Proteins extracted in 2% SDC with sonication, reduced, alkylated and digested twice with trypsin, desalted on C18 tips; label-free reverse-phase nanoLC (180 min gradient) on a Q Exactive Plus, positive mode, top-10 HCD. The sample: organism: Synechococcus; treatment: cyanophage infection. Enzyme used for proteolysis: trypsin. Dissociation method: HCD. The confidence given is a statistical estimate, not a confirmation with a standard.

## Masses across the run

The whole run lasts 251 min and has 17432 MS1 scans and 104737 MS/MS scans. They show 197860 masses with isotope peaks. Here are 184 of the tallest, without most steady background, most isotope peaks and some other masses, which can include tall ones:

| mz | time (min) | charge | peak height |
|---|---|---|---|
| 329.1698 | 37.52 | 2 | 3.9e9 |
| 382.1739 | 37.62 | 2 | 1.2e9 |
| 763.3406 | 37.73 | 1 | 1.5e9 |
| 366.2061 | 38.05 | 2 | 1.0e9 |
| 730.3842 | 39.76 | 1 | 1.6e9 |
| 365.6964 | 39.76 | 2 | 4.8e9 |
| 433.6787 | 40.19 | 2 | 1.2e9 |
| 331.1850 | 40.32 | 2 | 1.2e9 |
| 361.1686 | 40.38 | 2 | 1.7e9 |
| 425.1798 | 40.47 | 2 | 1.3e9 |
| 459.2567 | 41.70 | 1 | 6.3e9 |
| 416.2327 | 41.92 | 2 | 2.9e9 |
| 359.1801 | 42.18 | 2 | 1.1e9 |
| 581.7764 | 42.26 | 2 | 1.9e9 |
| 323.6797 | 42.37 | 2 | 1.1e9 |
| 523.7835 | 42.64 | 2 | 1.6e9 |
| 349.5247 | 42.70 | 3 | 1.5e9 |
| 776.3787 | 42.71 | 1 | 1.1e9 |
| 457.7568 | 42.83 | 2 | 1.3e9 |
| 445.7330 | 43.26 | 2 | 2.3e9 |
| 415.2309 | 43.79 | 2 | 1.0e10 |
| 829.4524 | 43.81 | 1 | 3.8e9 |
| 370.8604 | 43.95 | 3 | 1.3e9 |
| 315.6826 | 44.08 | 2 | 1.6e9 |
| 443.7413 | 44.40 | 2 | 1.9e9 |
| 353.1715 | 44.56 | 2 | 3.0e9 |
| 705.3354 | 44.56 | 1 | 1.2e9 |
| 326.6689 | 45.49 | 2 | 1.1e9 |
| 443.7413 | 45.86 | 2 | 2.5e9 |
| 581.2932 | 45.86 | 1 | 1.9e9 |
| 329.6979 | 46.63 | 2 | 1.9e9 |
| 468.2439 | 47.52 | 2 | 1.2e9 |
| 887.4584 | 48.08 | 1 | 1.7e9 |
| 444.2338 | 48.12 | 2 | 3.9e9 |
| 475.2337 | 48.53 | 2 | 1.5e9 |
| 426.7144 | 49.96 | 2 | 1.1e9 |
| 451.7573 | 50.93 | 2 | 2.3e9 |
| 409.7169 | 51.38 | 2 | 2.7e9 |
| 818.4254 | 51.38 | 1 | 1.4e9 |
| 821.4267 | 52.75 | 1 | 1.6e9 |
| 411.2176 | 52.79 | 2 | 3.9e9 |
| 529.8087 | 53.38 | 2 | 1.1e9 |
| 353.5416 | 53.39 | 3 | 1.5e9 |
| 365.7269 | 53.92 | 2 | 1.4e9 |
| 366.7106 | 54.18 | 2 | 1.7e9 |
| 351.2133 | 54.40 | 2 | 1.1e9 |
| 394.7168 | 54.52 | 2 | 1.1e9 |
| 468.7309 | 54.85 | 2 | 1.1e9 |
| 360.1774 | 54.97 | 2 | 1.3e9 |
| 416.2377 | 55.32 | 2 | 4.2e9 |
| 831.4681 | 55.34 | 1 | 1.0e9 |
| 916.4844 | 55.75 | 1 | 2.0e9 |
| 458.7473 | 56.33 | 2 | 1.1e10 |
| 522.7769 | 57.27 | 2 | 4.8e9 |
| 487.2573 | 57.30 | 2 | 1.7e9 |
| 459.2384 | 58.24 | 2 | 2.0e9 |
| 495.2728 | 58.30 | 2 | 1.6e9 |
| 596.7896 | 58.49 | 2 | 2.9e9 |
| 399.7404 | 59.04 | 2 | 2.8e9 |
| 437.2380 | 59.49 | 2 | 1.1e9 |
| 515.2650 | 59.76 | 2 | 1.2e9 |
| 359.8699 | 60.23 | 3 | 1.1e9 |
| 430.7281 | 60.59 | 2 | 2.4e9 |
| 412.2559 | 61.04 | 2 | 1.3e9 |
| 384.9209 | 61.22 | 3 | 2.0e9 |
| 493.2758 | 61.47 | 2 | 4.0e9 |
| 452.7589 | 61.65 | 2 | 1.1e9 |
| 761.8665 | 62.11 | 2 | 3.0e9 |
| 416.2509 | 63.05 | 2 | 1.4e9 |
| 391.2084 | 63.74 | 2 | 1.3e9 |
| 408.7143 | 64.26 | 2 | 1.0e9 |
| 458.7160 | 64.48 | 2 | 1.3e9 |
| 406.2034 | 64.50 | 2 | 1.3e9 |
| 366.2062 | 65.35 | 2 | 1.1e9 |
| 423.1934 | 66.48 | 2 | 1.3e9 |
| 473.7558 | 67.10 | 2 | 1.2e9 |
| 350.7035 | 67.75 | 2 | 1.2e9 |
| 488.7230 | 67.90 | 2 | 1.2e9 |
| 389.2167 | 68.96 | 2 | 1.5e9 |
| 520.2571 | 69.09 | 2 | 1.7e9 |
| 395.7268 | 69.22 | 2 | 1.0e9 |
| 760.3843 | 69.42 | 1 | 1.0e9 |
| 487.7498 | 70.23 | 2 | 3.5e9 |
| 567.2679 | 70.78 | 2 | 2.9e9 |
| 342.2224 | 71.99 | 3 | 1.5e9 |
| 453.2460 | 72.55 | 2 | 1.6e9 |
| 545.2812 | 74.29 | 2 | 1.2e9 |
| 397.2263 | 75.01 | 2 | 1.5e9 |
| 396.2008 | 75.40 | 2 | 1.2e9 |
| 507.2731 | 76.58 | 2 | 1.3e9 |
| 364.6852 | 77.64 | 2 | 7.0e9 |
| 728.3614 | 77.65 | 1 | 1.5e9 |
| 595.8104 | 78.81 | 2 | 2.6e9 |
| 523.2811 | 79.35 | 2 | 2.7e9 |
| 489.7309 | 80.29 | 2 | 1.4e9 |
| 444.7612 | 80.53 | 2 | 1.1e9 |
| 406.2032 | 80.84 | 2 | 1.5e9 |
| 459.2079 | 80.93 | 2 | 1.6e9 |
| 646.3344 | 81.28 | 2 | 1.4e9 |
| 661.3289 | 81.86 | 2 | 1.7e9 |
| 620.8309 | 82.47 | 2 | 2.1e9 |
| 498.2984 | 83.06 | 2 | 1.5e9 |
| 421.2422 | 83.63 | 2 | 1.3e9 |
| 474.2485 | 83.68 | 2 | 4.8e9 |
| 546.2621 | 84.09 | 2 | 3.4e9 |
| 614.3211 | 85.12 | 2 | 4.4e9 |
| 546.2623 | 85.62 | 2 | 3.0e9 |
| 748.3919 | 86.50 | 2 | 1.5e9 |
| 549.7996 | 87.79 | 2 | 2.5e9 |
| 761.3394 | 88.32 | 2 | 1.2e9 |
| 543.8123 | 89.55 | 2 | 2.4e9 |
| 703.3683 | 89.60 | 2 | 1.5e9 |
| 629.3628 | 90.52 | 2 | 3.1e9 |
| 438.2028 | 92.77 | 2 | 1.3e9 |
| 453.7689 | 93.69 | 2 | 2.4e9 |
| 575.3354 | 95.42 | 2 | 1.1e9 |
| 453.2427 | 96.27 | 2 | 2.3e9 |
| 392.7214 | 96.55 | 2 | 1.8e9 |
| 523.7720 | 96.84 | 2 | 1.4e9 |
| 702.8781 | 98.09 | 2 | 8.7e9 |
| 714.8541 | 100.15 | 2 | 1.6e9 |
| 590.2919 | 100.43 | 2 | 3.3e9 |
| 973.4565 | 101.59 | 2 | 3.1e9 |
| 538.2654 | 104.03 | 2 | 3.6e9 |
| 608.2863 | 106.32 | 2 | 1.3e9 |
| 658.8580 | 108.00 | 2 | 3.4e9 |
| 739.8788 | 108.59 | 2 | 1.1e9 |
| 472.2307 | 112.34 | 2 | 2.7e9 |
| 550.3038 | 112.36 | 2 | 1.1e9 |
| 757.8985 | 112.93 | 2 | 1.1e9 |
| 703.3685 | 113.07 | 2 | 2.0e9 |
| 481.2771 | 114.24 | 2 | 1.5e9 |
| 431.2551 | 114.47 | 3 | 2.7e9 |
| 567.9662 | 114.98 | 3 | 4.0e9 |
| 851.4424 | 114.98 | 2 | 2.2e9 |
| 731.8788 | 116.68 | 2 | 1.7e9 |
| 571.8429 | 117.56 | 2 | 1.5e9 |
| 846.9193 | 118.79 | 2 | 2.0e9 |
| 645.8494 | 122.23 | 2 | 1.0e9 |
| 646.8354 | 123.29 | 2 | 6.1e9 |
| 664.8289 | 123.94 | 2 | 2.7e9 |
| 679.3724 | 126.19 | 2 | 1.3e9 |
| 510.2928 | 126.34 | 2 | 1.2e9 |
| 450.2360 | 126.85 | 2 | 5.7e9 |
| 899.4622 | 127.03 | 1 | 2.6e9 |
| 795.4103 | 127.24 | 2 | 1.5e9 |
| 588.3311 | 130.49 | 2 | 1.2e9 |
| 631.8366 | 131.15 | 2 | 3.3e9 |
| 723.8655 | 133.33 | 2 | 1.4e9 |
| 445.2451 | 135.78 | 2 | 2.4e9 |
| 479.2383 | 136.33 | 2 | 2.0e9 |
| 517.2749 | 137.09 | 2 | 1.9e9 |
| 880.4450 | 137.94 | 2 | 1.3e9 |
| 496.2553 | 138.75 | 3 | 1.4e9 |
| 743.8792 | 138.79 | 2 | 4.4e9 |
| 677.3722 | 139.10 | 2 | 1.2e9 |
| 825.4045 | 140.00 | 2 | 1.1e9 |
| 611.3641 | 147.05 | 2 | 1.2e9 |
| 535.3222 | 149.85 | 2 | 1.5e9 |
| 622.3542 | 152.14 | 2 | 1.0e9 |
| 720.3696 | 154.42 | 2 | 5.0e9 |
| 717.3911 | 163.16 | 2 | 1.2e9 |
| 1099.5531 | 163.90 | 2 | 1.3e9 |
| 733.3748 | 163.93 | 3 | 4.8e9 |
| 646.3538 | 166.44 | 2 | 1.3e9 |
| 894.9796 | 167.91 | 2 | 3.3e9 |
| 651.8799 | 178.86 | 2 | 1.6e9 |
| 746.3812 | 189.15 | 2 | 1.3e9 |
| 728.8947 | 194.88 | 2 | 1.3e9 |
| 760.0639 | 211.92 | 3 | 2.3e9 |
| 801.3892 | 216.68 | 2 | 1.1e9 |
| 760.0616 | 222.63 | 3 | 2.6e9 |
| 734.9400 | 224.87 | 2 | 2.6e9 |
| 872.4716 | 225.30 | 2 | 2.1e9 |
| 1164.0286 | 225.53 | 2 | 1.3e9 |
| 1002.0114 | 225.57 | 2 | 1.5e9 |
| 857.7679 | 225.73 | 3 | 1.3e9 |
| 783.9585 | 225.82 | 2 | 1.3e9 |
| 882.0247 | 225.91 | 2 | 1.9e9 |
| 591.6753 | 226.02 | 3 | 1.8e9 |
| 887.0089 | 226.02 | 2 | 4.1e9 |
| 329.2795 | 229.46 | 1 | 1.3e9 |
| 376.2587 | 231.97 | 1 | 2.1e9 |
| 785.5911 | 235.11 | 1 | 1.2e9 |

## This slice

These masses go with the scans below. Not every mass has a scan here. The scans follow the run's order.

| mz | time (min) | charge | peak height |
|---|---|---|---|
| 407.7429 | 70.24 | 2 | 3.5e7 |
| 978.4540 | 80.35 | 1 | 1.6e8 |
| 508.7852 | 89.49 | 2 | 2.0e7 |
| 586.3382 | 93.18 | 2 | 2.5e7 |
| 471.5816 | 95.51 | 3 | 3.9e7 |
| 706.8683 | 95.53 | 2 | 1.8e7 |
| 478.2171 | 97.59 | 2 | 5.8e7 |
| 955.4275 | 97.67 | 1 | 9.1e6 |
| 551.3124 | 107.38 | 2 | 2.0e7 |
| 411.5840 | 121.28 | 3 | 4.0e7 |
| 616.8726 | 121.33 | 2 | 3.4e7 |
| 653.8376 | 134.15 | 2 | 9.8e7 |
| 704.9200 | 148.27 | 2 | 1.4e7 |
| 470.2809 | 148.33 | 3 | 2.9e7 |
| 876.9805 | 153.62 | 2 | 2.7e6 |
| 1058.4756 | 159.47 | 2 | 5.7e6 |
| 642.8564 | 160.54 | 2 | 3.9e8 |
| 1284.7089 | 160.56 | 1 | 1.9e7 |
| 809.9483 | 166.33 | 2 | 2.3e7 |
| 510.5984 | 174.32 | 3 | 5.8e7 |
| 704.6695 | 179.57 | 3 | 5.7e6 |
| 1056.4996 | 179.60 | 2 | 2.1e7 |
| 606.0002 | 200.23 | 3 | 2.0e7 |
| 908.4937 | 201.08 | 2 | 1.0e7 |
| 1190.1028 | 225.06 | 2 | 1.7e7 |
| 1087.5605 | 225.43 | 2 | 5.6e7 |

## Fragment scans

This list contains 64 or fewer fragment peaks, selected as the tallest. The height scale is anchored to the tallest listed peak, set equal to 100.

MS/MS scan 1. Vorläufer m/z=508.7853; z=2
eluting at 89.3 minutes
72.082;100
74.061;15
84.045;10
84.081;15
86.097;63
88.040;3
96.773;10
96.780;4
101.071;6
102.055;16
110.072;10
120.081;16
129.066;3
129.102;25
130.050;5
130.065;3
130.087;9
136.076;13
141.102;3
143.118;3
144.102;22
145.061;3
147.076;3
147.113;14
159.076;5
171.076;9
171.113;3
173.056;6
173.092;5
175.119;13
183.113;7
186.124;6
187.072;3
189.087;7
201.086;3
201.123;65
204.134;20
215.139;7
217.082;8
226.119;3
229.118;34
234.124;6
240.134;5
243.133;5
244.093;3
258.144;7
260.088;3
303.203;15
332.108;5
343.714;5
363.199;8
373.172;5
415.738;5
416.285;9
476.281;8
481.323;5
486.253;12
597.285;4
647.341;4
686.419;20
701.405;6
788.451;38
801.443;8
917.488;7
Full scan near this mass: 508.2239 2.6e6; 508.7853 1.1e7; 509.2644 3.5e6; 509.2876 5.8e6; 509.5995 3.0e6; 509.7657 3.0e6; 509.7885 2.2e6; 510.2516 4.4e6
Candidates, best first:
#1 VESGDILVGK, probability 0.99
Peak identities: imm(V) 72.082; imm(E-H2O) 84.045; imm(K-NH3) 84.081; imm(L/I) 86.097; imm(D) 88.040; imm(E) 102.055; y1-H2O 129.102; y1-NH3 130.087; internal SG 145.061; y1 147.113; internal GD 173.056; y2-H2O 186.124; internal ES-CO 189.087; a2 201.123; y2 204.134; internal ES 217.082; b2 229.118; internal SGD 260.088; y3 303.203; b4 373.172; y4 416.285; y8 788.451; y9 917.488

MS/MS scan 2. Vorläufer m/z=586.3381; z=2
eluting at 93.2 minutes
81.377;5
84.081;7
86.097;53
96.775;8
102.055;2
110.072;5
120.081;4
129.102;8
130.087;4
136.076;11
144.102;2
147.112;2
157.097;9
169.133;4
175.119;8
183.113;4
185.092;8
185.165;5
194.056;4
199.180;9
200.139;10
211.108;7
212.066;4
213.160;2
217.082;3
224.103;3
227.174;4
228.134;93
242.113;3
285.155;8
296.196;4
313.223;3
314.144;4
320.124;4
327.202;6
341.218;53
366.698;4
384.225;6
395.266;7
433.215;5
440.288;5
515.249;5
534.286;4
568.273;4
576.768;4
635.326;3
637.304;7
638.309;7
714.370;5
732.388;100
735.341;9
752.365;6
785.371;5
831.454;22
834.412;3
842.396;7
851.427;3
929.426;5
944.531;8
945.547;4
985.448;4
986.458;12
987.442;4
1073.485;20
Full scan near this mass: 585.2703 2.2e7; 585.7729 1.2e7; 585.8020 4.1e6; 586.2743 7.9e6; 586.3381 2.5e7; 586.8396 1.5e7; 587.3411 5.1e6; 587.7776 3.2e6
Candidates, best first:
#1 INIVPTSTGAAK, probability 0.99
Peak identities: imm(K-NH3) 84.081; imm(L/I) 86.097; y1-H2O 129.102; y1-NH3 130.087; y1 147.112; internal IV-CO 185.165; a2 200.139; b2-NH3 211.108; internal IV 213.160; b2 228.134; a3 313.223; internal NIV 327.202; b3 341.218; y8++ 366.698; b4 440.288; internal PTSTGA 515.249; y6 534.286; y7 635.326; y8-H2O 714.370; y8 732.388; y9 831.454; y10 944.531; y10 iso1 945.547

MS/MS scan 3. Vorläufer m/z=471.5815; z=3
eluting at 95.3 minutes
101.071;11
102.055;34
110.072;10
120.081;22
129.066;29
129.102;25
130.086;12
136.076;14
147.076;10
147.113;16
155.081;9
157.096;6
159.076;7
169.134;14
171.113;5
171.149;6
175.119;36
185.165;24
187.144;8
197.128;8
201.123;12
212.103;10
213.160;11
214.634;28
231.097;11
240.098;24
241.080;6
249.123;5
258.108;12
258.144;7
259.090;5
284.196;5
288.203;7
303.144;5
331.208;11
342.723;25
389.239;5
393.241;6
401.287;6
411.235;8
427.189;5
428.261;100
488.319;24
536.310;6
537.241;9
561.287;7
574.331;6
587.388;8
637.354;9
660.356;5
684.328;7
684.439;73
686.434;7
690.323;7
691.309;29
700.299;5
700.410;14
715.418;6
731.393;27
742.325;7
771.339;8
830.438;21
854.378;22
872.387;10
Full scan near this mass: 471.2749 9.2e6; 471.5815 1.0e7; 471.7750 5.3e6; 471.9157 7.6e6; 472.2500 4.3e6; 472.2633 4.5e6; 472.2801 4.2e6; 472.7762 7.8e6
Candidates, best first:
#1 GVNHEYATIPGVR, probability 0.99
Peak identities: imm(E) 102.055; imm(H) 110.072; a2 129.102; imm(Y) 136.076; b2 157.096; y1 175.119; y4++ 214.634; y3 331.208; y4-NH3 411.235; y4 428.261; b5 537.241; b6 700.299; b7 771.339; b8-H2O 854.378; b8 872.387

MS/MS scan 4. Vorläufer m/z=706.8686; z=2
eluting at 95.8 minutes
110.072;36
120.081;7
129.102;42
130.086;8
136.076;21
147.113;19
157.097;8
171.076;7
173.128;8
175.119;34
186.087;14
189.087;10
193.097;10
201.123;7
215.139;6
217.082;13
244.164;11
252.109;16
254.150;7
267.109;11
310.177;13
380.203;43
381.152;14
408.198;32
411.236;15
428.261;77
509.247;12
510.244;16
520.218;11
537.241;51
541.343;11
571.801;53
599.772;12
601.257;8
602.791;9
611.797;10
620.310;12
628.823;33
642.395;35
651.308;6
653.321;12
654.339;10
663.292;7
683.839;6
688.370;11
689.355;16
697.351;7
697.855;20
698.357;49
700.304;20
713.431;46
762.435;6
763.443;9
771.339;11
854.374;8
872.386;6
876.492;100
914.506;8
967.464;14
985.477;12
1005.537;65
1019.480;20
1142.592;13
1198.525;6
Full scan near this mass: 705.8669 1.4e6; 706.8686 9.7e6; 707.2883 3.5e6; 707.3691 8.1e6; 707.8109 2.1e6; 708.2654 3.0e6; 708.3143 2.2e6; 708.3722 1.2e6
The same neutral mass as scan 3, in a different charge state and at about the same time. Recurring here: that scan's b2, b5, b6, b7, b8, y1 and y4.
Candidates, best first:
#1 GVNHEYATIPGVR, probability 0.99
Peak identities: imm(H) 110.072; a2 129.102; imm(Y) 136.076; b2 157.097; y1 175.119; internal TI 215.139; internal NH 252.109; internal PGV 254.150; internal HE 267.109; a4 380.203; internal NHE 381.152; b4 408.198; y4-NH3 411.236; y4 428.261; a5 509.247; b5-NH3 520.218; b5 537.241; y5 541.343; y10++ 571.801; y11-NH3++ 620.310; y11++ 628.823; y6 642.395; precursor-H2O++ 697.855; precursor-NH3++ 698.357; b6 700.304; y7 713.431; b7 771.339; b8-H2O 854.374; b8 872.386; y8 876.492; b9-H2O 967.464; b9 985.477; y9 1005.537; y10 1142.592

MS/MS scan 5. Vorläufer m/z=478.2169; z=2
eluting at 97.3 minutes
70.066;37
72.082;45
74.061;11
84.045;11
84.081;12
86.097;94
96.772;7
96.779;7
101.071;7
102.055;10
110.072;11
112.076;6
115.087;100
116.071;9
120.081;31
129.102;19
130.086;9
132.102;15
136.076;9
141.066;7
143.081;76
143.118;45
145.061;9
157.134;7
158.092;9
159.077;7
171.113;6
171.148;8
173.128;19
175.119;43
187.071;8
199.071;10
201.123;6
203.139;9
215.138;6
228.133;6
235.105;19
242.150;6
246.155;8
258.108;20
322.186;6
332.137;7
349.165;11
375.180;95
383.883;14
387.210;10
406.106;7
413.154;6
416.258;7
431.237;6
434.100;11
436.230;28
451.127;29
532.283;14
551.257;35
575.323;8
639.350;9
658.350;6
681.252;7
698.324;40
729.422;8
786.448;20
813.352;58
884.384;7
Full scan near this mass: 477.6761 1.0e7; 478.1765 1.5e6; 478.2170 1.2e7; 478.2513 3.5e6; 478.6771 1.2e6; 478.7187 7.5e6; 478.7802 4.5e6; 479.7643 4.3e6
Candidates, best first:
#1 AADFDNFR, probability 0.99
Peak identities: a2 115.087; imm(F) 120.081; b2 143.081; y1-NH3 158.092; y1 175.119; b3 258.108; y2 322.186; y3 436.230; y4 551.257; y5 698.324; y6 813.352; y7 884.384

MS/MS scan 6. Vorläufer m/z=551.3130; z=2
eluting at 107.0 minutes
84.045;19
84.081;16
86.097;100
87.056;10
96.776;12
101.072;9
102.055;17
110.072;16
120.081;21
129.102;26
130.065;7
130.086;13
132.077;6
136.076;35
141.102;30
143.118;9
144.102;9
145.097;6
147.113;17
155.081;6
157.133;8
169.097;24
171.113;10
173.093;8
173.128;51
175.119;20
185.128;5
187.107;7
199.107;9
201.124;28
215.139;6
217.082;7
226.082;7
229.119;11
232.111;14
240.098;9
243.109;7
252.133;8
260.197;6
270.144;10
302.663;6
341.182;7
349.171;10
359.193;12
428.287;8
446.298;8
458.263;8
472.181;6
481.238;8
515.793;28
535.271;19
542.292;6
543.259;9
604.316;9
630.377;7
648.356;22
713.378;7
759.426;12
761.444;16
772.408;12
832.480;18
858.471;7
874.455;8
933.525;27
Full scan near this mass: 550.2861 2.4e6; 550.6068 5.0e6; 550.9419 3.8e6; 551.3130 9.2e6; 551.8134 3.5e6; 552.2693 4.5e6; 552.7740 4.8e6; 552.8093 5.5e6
Candidates, best first:
#1 APTALLSVSDK, probability 0.99
Peak identities: imm(K-NH3) 84.081; imm(L/I) 86.097; y1-H2O 129.102; y1-NH3 130.086; a2 141.102; y1 147.113; b2 169.097; b3-H2O 252.133; b3 270.144; b4 341.182; y3 349.171; y9-H2O++ 458.263; y10++ 515.793; y5 535.271; y6 648.356; y7 761.444; y8 832.480; y9 933.525

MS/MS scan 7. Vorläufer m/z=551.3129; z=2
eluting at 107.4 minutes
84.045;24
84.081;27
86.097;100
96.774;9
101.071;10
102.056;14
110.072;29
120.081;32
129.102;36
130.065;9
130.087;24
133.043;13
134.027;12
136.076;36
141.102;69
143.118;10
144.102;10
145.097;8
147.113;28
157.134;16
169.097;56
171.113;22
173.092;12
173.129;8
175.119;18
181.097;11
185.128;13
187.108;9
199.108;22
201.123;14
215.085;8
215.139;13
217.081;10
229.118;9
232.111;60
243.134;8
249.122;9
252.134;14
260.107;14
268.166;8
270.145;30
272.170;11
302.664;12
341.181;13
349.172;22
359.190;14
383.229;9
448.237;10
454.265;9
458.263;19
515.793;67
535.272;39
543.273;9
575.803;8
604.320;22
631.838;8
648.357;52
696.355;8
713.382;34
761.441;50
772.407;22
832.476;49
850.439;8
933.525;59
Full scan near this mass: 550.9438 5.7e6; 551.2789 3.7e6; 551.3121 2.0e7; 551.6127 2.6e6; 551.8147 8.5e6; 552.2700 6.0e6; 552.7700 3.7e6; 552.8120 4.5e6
Same precursor as scan 6 and at about the same time. Recurring here: scan 6's y1, y3, y5, y6, y7, y8, y9 and y10++.
Candidates, best first:
#1 APTALLSVSDK, probability 0.99
Peak identities: imm(K-NH3) 84.081; imm(L/I) 86.097; y1-H2O 129.102; y1-NH3 130.087; a2 141.102; internal TA-CO 145.097; y1 147.113; internal AL-CO 157.134; b2 169.097; internal PT-CO 171.113; internal TA 173.092; internal LS-CO 173.129; internal PT-H2O 181.097; internal AL 185.128; internal SV 187.108; internal PT 199.108; internal LS 201.123; b3-H2O 252.134; b3 270.145; b4 341.181; y3 349.172; internal PTAL 383.229; y4 448.237; b5 454.265; y9-H2O++ 458.263; y10++ 515.793; y5 535.272; y6 648.357; y7 761.441; y8 832.476; y9 933.525

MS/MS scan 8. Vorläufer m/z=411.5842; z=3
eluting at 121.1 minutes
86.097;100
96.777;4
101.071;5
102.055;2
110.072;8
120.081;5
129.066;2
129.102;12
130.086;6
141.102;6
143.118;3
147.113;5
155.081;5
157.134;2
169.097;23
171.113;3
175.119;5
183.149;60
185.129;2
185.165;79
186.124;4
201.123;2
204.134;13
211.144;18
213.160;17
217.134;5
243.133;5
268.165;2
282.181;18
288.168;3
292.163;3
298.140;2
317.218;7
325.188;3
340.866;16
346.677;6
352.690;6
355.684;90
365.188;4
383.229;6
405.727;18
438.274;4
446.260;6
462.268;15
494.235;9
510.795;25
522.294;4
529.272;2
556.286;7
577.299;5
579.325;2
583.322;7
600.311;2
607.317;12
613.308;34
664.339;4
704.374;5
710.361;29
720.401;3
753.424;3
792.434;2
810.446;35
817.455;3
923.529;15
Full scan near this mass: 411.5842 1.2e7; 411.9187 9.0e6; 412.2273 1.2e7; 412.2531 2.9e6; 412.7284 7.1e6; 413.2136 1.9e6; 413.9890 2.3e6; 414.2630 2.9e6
Candidates, best first:
#1 VIPLGGLHEIGK, probability 0.99
Peak identities: imm(L/I) 86.097; imm(E) 102.055; imm(H) 110.072; y1-H2O 129.102; y1-NH3 130.086; internal LG-CO 143.118; y1 147.113; internal LG 171.113; internal IP-CO 183.149; a2 185.165; y2-H2O 186.124; y2 204.134; internal IP 211.144; b2 213.160; internal EI 243.133; internal PLG 268.165; y5++ 292.163; y3 317.218; internal PLGG 325.188; y10+++ 340.866; internal GGLH 365.188; y8++ 405.727; internal PLGGL 438.274; y4 446.260; y9++ 462.268; y10++ 510.795; y5 583.322; y7 753.424; y8-H2O 792.434; y8 810.446; y9 923.529

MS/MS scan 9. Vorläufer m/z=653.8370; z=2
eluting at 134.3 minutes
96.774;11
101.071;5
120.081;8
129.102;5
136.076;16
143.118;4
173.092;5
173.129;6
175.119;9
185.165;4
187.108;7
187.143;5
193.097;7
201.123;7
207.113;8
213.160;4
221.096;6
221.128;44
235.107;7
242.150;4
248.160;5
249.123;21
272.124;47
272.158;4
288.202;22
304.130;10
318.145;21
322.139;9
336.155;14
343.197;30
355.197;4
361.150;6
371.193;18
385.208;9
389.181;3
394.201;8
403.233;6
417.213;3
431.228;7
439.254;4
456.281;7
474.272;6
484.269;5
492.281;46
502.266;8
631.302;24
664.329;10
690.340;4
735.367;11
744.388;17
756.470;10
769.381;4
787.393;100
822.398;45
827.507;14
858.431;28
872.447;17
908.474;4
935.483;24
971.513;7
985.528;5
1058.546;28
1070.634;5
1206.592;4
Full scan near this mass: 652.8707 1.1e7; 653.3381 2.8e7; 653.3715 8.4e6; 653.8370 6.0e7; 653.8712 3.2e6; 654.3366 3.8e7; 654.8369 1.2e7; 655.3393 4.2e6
Candidates, best first:
#1 GYTLQLPTEER, probability 0.90
Peak identities: imm(Q) 101.071; imm(Y) 136.076; y1 175.119; a2 193.097; b2 221.096; b3-H2O 304.130; b3 322.139; b4-H2O 417.213; y8-H2O++ 484.269; y5 631.302; y6 744.388; y7 872.447; y8 985.528

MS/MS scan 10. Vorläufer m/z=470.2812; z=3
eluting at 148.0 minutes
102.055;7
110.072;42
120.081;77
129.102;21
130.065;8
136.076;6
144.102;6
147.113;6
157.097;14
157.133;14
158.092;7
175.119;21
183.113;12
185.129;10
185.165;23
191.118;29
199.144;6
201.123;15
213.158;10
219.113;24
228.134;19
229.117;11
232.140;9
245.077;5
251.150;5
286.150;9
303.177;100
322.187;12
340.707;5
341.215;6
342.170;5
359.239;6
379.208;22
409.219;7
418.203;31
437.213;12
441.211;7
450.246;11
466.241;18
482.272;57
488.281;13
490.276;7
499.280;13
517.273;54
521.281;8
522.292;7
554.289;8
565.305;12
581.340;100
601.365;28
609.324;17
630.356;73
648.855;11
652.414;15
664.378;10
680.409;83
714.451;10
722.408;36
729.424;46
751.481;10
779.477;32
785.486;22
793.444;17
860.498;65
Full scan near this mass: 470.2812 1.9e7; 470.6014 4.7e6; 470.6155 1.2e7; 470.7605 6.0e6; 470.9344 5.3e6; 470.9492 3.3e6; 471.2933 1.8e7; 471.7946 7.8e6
Candidates, best first:
#1 RLPDVVVLVDQR, probability 0.99
Peak identities: y1-NH3 158.092; y1 175.119; internal VL-CO 185.165; internal VV 199.144; internal VL 213.158; y2-NH3 286.150; y2 303.177; b6++ 340.707; y3 418.203; b4 482.272; y4 517.273; b5 581.340; y5 630.356; a6 652.414; b6 680.409; y6 729.424; a7 751.481; b7 779.477

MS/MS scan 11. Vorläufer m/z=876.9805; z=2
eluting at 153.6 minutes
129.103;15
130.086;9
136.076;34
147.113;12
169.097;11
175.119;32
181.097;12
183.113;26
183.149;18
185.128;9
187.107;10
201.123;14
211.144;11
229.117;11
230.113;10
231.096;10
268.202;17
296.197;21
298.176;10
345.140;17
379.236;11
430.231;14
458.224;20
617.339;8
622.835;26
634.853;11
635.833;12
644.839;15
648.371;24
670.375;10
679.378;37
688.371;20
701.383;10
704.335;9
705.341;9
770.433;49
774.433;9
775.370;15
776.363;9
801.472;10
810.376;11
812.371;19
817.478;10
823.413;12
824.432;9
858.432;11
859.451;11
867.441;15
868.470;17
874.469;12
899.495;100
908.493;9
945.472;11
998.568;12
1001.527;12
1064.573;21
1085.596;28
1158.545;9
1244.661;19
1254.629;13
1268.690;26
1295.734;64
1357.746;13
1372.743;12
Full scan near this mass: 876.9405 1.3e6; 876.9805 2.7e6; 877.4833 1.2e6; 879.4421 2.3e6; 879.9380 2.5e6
Candidates, best first:
#1 LDTGAPISVPVGEATLGR, probability 0.45
#2 IDTGAPISVPVGEATLGR, probability 0.45
Peak identities (top candidate): y1 175.119; a2 201.123; b2 229.117; internal TGA 230.113; internal VPV 296.197; internal PIS 298.176; internal DTGA 345.140; a5 430.231; b5 458.224; y13++ 648.371; precursor-NH3++ 868.470; y9 899.495; y10 998.568; y11 1085.596; y13 1295.734

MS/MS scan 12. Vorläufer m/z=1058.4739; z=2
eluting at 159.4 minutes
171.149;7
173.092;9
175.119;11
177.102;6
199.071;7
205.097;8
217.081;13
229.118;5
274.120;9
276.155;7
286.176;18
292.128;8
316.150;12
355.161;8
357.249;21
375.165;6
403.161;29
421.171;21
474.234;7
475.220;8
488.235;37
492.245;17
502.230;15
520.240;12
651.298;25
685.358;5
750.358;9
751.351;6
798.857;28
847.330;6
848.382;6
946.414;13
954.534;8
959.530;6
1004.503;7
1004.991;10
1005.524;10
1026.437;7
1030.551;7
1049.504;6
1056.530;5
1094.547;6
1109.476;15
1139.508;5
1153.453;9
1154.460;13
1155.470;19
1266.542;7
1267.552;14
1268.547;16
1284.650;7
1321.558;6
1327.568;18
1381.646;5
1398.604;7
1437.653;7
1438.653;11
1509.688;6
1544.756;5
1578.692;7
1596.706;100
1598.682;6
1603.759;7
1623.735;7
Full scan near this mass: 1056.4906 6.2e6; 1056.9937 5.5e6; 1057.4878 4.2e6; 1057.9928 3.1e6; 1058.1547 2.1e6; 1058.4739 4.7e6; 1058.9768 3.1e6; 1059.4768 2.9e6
Candidates, best first:
#1 GFSEVPTAGDEFEVYPDEK, probability 0.99
Peak identities: internal TA 173.092; a2 177.102; internal SE-H2O 199.071; b2 205.097; internal SE 217.081; internal EV 229.118; b3-H2O 274.120; y2 276.155; b3 292.128; internal SEV 316.150; b4-H2O 403.161; b4 421.171; internal VYPD 475.220; y4 488.235; a5 492.245; b5-H2O 502.230; b5 520.240; y5 651.298; y14++ 798.857; y11 1327.568; y12 1398.604; y14-H2O 1578.692; y14 1596.706

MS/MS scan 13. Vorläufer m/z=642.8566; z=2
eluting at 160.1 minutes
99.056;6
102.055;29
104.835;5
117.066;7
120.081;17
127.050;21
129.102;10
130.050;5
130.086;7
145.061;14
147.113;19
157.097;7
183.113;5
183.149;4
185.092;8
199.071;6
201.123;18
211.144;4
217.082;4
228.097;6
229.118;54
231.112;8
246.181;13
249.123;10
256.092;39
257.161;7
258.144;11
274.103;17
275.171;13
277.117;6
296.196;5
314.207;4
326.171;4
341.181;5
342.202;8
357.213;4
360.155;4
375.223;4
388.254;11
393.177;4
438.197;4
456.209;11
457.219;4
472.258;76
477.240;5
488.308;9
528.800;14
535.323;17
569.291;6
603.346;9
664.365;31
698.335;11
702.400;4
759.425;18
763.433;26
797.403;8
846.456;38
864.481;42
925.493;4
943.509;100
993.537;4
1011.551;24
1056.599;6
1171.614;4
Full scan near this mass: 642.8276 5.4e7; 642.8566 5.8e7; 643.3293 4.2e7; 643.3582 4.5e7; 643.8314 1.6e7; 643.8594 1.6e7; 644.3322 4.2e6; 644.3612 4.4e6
Candidates, best first:
#1 LDLPSGVDIEVK, probability 0.99
Peak identities: imm(E) 102.055; y1-H2O 129.102; y1-NH3 130.086; y1 147.113; internal GV 157.097; internal LP-CO 183.149; internal PS 185.092; a2 201.123; internal LP 211.144; b2 229.118; y2 246.181; a3 314.207; internal DLP 326.171; internal PSGV 341.181; b3 342.202; y3-H2O 357.213; y3 375.223; internal PSGVD 456.209; internal PSGVD iso1 457.219; y9++ 472.258; y4 488.308; y10++ 528.800; internal PSGVDI 569.291; b7-H2O 664.365; y6 702.400; y7 759.425; b8 797.403; y8 846.456; y9-H2O 925.493; y9 943.509; y10 1056.599; y11 1171.614
Probably mixed in: GSEFTVEFLQK [z=2] - b2 145.061; b3 274.103; y2 275.171; y3 388.254; y4 535.323; y6 763.433; y7 864.481; y8 1011.551

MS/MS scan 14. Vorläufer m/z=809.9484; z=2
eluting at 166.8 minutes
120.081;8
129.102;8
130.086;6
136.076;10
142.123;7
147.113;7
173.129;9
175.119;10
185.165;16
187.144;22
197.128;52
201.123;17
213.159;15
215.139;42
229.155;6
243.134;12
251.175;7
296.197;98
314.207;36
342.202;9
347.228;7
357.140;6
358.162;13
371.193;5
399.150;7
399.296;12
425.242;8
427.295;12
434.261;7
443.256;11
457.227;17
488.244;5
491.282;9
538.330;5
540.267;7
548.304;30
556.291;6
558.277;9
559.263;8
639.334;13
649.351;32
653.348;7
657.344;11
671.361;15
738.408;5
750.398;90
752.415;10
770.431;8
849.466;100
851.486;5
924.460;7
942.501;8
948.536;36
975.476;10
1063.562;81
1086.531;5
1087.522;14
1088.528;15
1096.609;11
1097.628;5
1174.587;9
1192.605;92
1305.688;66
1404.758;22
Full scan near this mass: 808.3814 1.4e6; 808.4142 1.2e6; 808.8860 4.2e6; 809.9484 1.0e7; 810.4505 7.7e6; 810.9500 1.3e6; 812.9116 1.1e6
Candidates, best first:
#1 ITVLEDVVTTGGSSLK, probability 0.99
Peak identities: y1-H2O 129.102; y1-NH3 130.086; y1 147.113; internal TV-CO 173.129; internal VL-CO 185.165; a2 187.144; b2-H2O 197.128; internal TV 201.123; internal VL 213.159; b2 215.139; internal LE 243.134; b3-H2O 296.197; b3 314.207; internal VLE 342.202; y3 347.228; internal LED 358.162; a4 399.296; y9++ 425.242; b4 427.295; y4 434.261; internal TVLE 443.256; internal VLED 457.227; y5 491.282; y6 548.304; y7 649.351; y13++ 653.348; b6 671.361; y8 750.398; b7-H2O 752.415; b7 770.431; y9 849.466; b8-H2O 851.486; y10 948.536; y11 1063.562; y12-H2O 1174.587; y12 1192.605; y13 1305.688; y14 1404.758

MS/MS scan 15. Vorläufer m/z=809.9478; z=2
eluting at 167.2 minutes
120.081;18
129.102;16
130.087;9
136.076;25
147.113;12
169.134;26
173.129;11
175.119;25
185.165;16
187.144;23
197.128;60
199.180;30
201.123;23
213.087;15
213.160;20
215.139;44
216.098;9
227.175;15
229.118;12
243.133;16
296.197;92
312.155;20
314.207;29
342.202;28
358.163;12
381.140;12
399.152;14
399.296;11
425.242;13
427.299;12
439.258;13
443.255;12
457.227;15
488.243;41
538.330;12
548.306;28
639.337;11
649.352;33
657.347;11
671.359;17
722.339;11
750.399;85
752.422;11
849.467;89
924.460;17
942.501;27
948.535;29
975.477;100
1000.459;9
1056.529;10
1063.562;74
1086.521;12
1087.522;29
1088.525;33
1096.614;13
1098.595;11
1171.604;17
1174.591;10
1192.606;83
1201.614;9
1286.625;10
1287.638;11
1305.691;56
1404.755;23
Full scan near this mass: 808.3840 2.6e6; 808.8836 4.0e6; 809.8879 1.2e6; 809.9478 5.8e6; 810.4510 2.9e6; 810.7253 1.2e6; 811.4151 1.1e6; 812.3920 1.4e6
The same precursor as scan 14 and at about the same time. The peaks in common include scan 14's y8, y9, y9++, y10, y11, y12, y13 and y14.
Candidates, best first:
#1 ITVLEDVVTTGGSSLK, probability 0.99
Peak identities: y1-H2O 129.102; y1-NH3 130.087; y1 147.113; internal TV-CO 173.129; internal VL-CO 185.165; a2 187.144; b2-H2O 197.128; internal TV 201.123; internal VL 213.160; b2 215.139; internal TGG 216.098; internal LE 243.133; b3-H2O 296.197; b3 314.207; internal VLE 342.202; internal LED 358.163; y9++ 425.242; internal TVLE 443.255; internal VLED 457.227; y6 548.306; y7 649.352; b6 671.359; y8 750.399; b7-H2O 752.422; y9 849.467; y10 948.535; y11 1063.562; y12-H2O 1174.591; y12 1192.606; y13 1305.691; y14 1404.755

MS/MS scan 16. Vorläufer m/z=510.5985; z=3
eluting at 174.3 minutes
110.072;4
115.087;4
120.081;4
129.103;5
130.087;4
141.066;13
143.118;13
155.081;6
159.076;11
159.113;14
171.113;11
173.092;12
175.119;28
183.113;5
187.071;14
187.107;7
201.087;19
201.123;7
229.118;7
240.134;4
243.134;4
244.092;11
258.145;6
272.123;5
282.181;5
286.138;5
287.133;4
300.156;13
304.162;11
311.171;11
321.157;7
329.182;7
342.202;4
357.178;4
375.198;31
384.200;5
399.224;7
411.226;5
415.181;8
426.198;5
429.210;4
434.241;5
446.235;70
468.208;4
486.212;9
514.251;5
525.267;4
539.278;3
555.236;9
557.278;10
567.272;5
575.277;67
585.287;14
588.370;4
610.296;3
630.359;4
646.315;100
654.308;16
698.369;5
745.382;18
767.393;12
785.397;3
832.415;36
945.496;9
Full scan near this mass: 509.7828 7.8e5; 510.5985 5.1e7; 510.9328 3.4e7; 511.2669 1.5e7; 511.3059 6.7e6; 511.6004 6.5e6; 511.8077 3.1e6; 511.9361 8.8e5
Candidates, best first:
#1 ADGLEVLSVAEAAER, probability 0.99
Peak identities: internal GL-CO 143.118; a2 159.076; internal SV-CO 159.113; internal GL 171.113; internal AE-CO 173.092; y1 175.119; internal LS-H2O 183.113; b2 187.071; internal SV 187.107; internal AE 201.087; internal LS 201.123; internal EV 229.118; internal SVA-H2O 240.134; internal LE 243.134; b3 244.092; internal SVA 258.145; internal AEA 272.123; internal DGL 286.138; y2-NH3 287.133; internal GLE 300.156; y2 304.162; a4 329.182; internal LEV 342.202; b4 357.178; y3 375.198; internal GLEV 399.224; internal DGLE 415.181; y4-NH3 429.210; y4 446.235; b5-H2O 468.208; b6-H2O 567.272; y5 575.277; b6 585.287; y6 646.315; b7 698.369; y7 745.382; b8-H2O 767.393; b8 785.397; y8 832.415; y9 945.496

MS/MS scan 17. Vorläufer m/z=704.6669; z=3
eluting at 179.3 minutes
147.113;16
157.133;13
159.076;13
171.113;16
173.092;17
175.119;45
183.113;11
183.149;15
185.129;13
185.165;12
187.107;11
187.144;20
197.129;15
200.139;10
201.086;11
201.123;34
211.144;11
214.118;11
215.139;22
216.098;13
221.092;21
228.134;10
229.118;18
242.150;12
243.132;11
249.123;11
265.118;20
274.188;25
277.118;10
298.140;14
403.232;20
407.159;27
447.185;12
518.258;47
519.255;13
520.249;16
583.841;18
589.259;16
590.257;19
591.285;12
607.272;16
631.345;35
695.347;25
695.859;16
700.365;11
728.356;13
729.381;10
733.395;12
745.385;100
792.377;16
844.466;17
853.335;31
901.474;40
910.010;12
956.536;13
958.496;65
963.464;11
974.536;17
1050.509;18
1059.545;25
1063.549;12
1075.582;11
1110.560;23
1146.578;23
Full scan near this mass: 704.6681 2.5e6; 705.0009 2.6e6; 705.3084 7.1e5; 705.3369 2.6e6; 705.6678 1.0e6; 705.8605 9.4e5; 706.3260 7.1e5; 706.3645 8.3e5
Candidates, best first:
#1 YGADTVMDLSTGGVNLDEVR, probability 0.99
Peak identities: internal TG 159.076; y1 175.119; internal TV-H2O 183.113; internal NL-CO 200.139; internal TV 201.123; internal VN 214.118; internal TGG 216.098; b2 221.092; internal NL 228.134; internal DL 229.118; y2 274.188; y3 403.232; b4 407.159; internal DTVM 447.185; y4 518.258; y4 iso1 519.255; b6-H2O 589.259; b6 607.272; y5 631.345; y6-NH3 728.356; y6 745.385; b8 853.335; y8 901.474; y9 958.496; y10 1059.545; y11 1146.578

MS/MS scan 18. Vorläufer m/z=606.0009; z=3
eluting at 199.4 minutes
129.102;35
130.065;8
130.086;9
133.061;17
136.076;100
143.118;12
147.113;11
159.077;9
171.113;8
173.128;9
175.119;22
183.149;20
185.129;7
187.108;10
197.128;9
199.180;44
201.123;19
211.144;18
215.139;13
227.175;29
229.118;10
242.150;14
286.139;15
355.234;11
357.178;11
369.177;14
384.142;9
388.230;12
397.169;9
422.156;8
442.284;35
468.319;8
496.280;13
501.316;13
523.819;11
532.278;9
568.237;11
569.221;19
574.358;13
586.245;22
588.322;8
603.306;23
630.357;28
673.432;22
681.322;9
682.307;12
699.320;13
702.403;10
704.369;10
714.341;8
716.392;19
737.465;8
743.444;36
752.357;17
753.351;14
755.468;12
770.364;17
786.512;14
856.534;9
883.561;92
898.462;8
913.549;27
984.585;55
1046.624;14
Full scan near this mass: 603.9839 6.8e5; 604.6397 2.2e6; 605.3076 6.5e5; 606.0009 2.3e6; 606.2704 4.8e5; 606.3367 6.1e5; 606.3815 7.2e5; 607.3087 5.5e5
Candidates, best first:
#1 [Carbamidomethyl]-EGGLGDLAYPLVADLKK, probability 0.60
#2 EGGLGD[Carbamidomethyl]LAYPLVADLKK, probability 0.10
Peak identities (top candidate): y1-H2O 129.102; y1-NH3 130.086; imm(Y) 136.076; y1 147.113; a1 159.077; internal LGD 286.139; internal GDLA 357.178; y8++ 442.284; internal PLVAD 496.280; y9++ 523.819; b6-H2O 568.237; y5 574.358; b6 586.245; y6 673.432; b7-H2O 681.322; b7 699.320; b8-H2O 752.357; b8-H2O iso1 753.351; b8 770.364; y7 786.512; y8 883.561; y9 1046.624

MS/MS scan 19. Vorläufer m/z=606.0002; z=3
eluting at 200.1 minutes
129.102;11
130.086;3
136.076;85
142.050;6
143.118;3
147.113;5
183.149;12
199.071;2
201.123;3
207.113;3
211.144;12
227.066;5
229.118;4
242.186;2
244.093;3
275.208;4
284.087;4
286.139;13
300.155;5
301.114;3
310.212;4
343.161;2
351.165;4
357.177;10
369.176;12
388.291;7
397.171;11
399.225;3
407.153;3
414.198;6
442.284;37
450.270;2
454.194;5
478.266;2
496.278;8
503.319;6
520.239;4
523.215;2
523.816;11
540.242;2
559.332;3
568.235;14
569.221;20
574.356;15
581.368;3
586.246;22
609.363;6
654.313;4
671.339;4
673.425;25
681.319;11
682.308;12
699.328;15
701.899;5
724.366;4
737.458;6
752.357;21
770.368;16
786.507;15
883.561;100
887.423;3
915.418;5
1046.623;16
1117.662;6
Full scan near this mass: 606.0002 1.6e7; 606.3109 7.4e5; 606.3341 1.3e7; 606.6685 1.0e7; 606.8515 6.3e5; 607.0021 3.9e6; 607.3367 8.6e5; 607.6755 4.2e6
Candidates, best first:
#1 [Carbamidomethyl]-EGGLGDLAYPLVADLKK, probability 0.70
Peak identities: y1-H2O 129.102; y1-NH3 130.086; imm(Y) 136.076; y1 147.113; internal PL-CO 183.149; internal DL-CO 201.123; internal PL 211.144; internal DL 229.118; internal LK 242.186; b2 244.093; y2 275.208; internal LGD 286.139; internal DLA 300.155; b3 301.114; internal PLV 310.212; internal GLGD 343.161; internal GDLA 357.177; y3 388.291; internal LGDL 399.225; b4 414.198; y8++ 442.284; internal PLVAD 496.278; y4 503.319; y9++ 523.816; y10++ 559.332; b6-H2O 568.235; y5 574.356; b6 586.246; internal PLVADL 609.363; a7 671.339; y6 673.425; b7-H2O 681.319; b7 699.328; y13++ 701.899; b8-H2O 752.357; b8 770.368; y7 786.507; y8 883.561; b9-H2O 915.418; y9 1046.623; y10 1117.662

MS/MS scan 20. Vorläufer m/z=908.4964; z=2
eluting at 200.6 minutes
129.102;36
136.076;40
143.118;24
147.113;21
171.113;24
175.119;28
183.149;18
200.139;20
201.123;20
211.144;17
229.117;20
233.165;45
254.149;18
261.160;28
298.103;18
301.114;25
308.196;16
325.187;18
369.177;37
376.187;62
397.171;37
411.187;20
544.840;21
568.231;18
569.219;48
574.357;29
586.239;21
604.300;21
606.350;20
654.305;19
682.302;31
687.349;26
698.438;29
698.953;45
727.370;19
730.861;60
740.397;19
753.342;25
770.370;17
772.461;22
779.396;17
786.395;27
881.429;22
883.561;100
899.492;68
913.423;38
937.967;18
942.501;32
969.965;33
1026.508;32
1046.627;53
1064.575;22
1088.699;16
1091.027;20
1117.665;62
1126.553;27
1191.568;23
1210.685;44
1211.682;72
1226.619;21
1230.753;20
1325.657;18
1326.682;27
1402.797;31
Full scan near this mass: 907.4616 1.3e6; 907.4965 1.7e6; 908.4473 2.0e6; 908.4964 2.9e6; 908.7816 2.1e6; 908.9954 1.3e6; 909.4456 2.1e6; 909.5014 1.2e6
Candidates, best first:
#1 [Carbamidomethyl]-EGGLGDLAYPLVADLKK, probability 0.30
#2 E[Carbamidomethyl]GGLGDLAYPLVADLKK, probability 0.25
Peak identities (top candidate): y1-H2O 129.102; imm(Y) 136.076; y1 147.113; b3 301.114; b6-H2O 568.231; y5 574.357; b8 770.370; y8 883.561; precursor-H2O++ 899.492; y9 1046.627; y10 1117.665; y11 1230.753; y13 1402.797

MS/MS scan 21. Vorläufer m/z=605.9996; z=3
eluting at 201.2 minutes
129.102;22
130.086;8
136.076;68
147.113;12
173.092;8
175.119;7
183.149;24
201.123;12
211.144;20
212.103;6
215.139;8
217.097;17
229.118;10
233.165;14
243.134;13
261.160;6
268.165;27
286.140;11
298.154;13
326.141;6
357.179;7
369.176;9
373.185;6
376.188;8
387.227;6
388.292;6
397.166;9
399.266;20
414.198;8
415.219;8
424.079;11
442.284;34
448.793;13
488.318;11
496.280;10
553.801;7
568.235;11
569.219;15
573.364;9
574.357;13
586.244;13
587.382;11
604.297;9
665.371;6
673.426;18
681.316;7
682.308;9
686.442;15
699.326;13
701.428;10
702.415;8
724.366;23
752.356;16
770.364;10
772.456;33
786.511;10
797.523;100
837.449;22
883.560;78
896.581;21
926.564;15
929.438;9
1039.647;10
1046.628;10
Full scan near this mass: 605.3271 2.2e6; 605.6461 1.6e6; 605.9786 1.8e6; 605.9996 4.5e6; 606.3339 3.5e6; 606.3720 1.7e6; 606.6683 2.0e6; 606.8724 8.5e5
Candidates, best first:
#1 [Carbamidomethyl]-EGGLGDLAYPLVADLKK, probability 0.65
Peak identities: y1-H2O 129.102; y1-NH3 130.086; imm(Y) 136.076; y1 147.113; internal LGD 286.140; internal GDLA 357.179; y3 388.292; b4 414.198; y8++ 442.284; internal PLVAD 496.280; b6-H2O 568.235; y5 574.357; b6 586.244; y6 673.426; b7-H2O 681.316; b7 699.326; b8-H2O 752.356; b8 770.364; y7 786.511; y8 883.560; y9 1046.628

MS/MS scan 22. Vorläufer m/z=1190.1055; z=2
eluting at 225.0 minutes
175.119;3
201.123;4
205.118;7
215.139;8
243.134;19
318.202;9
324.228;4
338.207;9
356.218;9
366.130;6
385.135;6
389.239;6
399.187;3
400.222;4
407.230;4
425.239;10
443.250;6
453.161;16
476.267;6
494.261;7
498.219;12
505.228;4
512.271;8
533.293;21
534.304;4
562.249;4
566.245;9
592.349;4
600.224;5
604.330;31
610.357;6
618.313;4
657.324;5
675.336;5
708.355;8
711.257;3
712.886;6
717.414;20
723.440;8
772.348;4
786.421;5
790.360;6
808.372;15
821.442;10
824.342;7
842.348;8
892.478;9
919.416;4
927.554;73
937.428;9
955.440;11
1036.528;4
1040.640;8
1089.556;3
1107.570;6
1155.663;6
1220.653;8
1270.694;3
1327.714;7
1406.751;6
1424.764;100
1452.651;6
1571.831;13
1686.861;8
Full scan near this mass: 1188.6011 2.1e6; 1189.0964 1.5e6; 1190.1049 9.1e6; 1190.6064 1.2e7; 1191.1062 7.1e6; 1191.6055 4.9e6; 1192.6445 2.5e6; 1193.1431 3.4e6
Candidates, best first:
#1 ELLSSYDFPGDDIPVVQ[Deamidated]VSGLK, probability 0.65
Peak identities: internal LS 201.123; a2 215.139; b2 243.134; b3-H2O 338.207; b3 356.218; internal SYD 366.130; internal PGDD 385.135; b4-H2O 425.239; b4 443.250; internal SSYD 453.161; internal PGDDI 498.219; b5-H2O 512.271; b6-H2O 675.336; y14++ 712.886; y15++ 786.421; b7-H2O 790.360; b7 808.372; y9 927.554; b8-H2O 937.428; b8 955.440; y10 1040.640; y11 1155.663; y12 1270.694; y13 1327.714; y14-H2O 1406.751; y14 1424.764; b13 1452.651; y15 1571.831; y16 1686.861

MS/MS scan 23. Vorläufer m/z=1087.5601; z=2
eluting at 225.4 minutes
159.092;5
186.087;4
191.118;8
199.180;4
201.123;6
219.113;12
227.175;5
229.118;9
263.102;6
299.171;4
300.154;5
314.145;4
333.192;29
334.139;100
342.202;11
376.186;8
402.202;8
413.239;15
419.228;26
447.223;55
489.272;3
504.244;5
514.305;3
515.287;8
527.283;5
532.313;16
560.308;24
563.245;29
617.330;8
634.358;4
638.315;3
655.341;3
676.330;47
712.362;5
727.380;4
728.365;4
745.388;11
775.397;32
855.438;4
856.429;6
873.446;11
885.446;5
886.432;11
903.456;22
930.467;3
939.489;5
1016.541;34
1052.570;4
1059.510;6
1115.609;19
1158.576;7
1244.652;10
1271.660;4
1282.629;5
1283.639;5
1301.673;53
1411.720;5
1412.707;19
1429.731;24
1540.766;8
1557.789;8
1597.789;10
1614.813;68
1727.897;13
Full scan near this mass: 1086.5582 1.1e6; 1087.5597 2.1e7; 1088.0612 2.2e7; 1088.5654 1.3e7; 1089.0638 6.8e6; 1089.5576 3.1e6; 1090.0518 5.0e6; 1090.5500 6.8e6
Candidates, best first: no confident match

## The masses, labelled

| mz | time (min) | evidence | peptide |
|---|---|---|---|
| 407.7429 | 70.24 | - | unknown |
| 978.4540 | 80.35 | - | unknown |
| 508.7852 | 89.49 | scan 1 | VESGDILVGK |
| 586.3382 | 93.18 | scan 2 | INIVPTSTGAAK |
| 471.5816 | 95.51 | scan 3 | GVNHEYATIPGVR |
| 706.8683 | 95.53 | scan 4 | GVNHEYATIPGVR |
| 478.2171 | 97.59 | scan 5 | AADFDNFR |
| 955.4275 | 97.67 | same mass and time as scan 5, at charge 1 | AADFDNFR |
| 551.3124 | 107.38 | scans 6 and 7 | APTALLSVSDK |
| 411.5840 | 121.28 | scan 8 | VIPLGGLHEIGK |
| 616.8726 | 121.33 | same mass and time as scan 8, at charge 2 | VIPLGGLHEIGK |
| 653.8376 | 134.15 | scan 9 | GYTLQLPTEER |
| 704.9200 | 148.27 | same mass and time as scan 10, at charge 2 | RLPDVVVLVDQR |
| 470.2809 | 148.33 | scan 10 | RLPDVVVLVDQR |
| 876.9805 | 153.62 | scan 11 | LDTGAPISVPVGEATLGR (I or L uncertain) |
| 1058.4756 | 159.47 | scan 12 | GFSEVPTAGDEFEVYPDEK |
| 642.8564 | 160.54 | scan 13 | LDLPSGVDIEVK |
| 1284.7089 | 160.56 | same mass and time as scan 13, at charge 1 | LDLPSGVDIEVK |
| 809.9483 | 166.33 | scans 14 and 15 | ITVLEDVVTTGGSSLK |
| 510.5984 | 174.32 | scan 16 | ADGLEVLSVAEAAER |
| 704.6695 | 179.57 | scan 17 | YGADTVMDLSTGGVNLDEVR |
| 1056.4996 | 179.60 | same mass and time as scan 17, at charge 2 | YGADTVMDLSTGGVNLDEVR |
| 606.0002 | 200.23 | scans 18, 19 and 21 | [Carbamidomethyl]-EGGLGDLAYPLVADLKK (uncertain) |
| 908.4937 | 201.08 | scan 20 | [Carbamidomethyl]-EGGLGDLAYPLVADLKK (only a guess) |
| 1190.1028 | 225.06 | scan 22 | ELLSSYDFPGDDIPVVQ[Deamidated]VSGLK (uncertain) |
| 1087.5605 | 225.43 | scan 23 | unknown |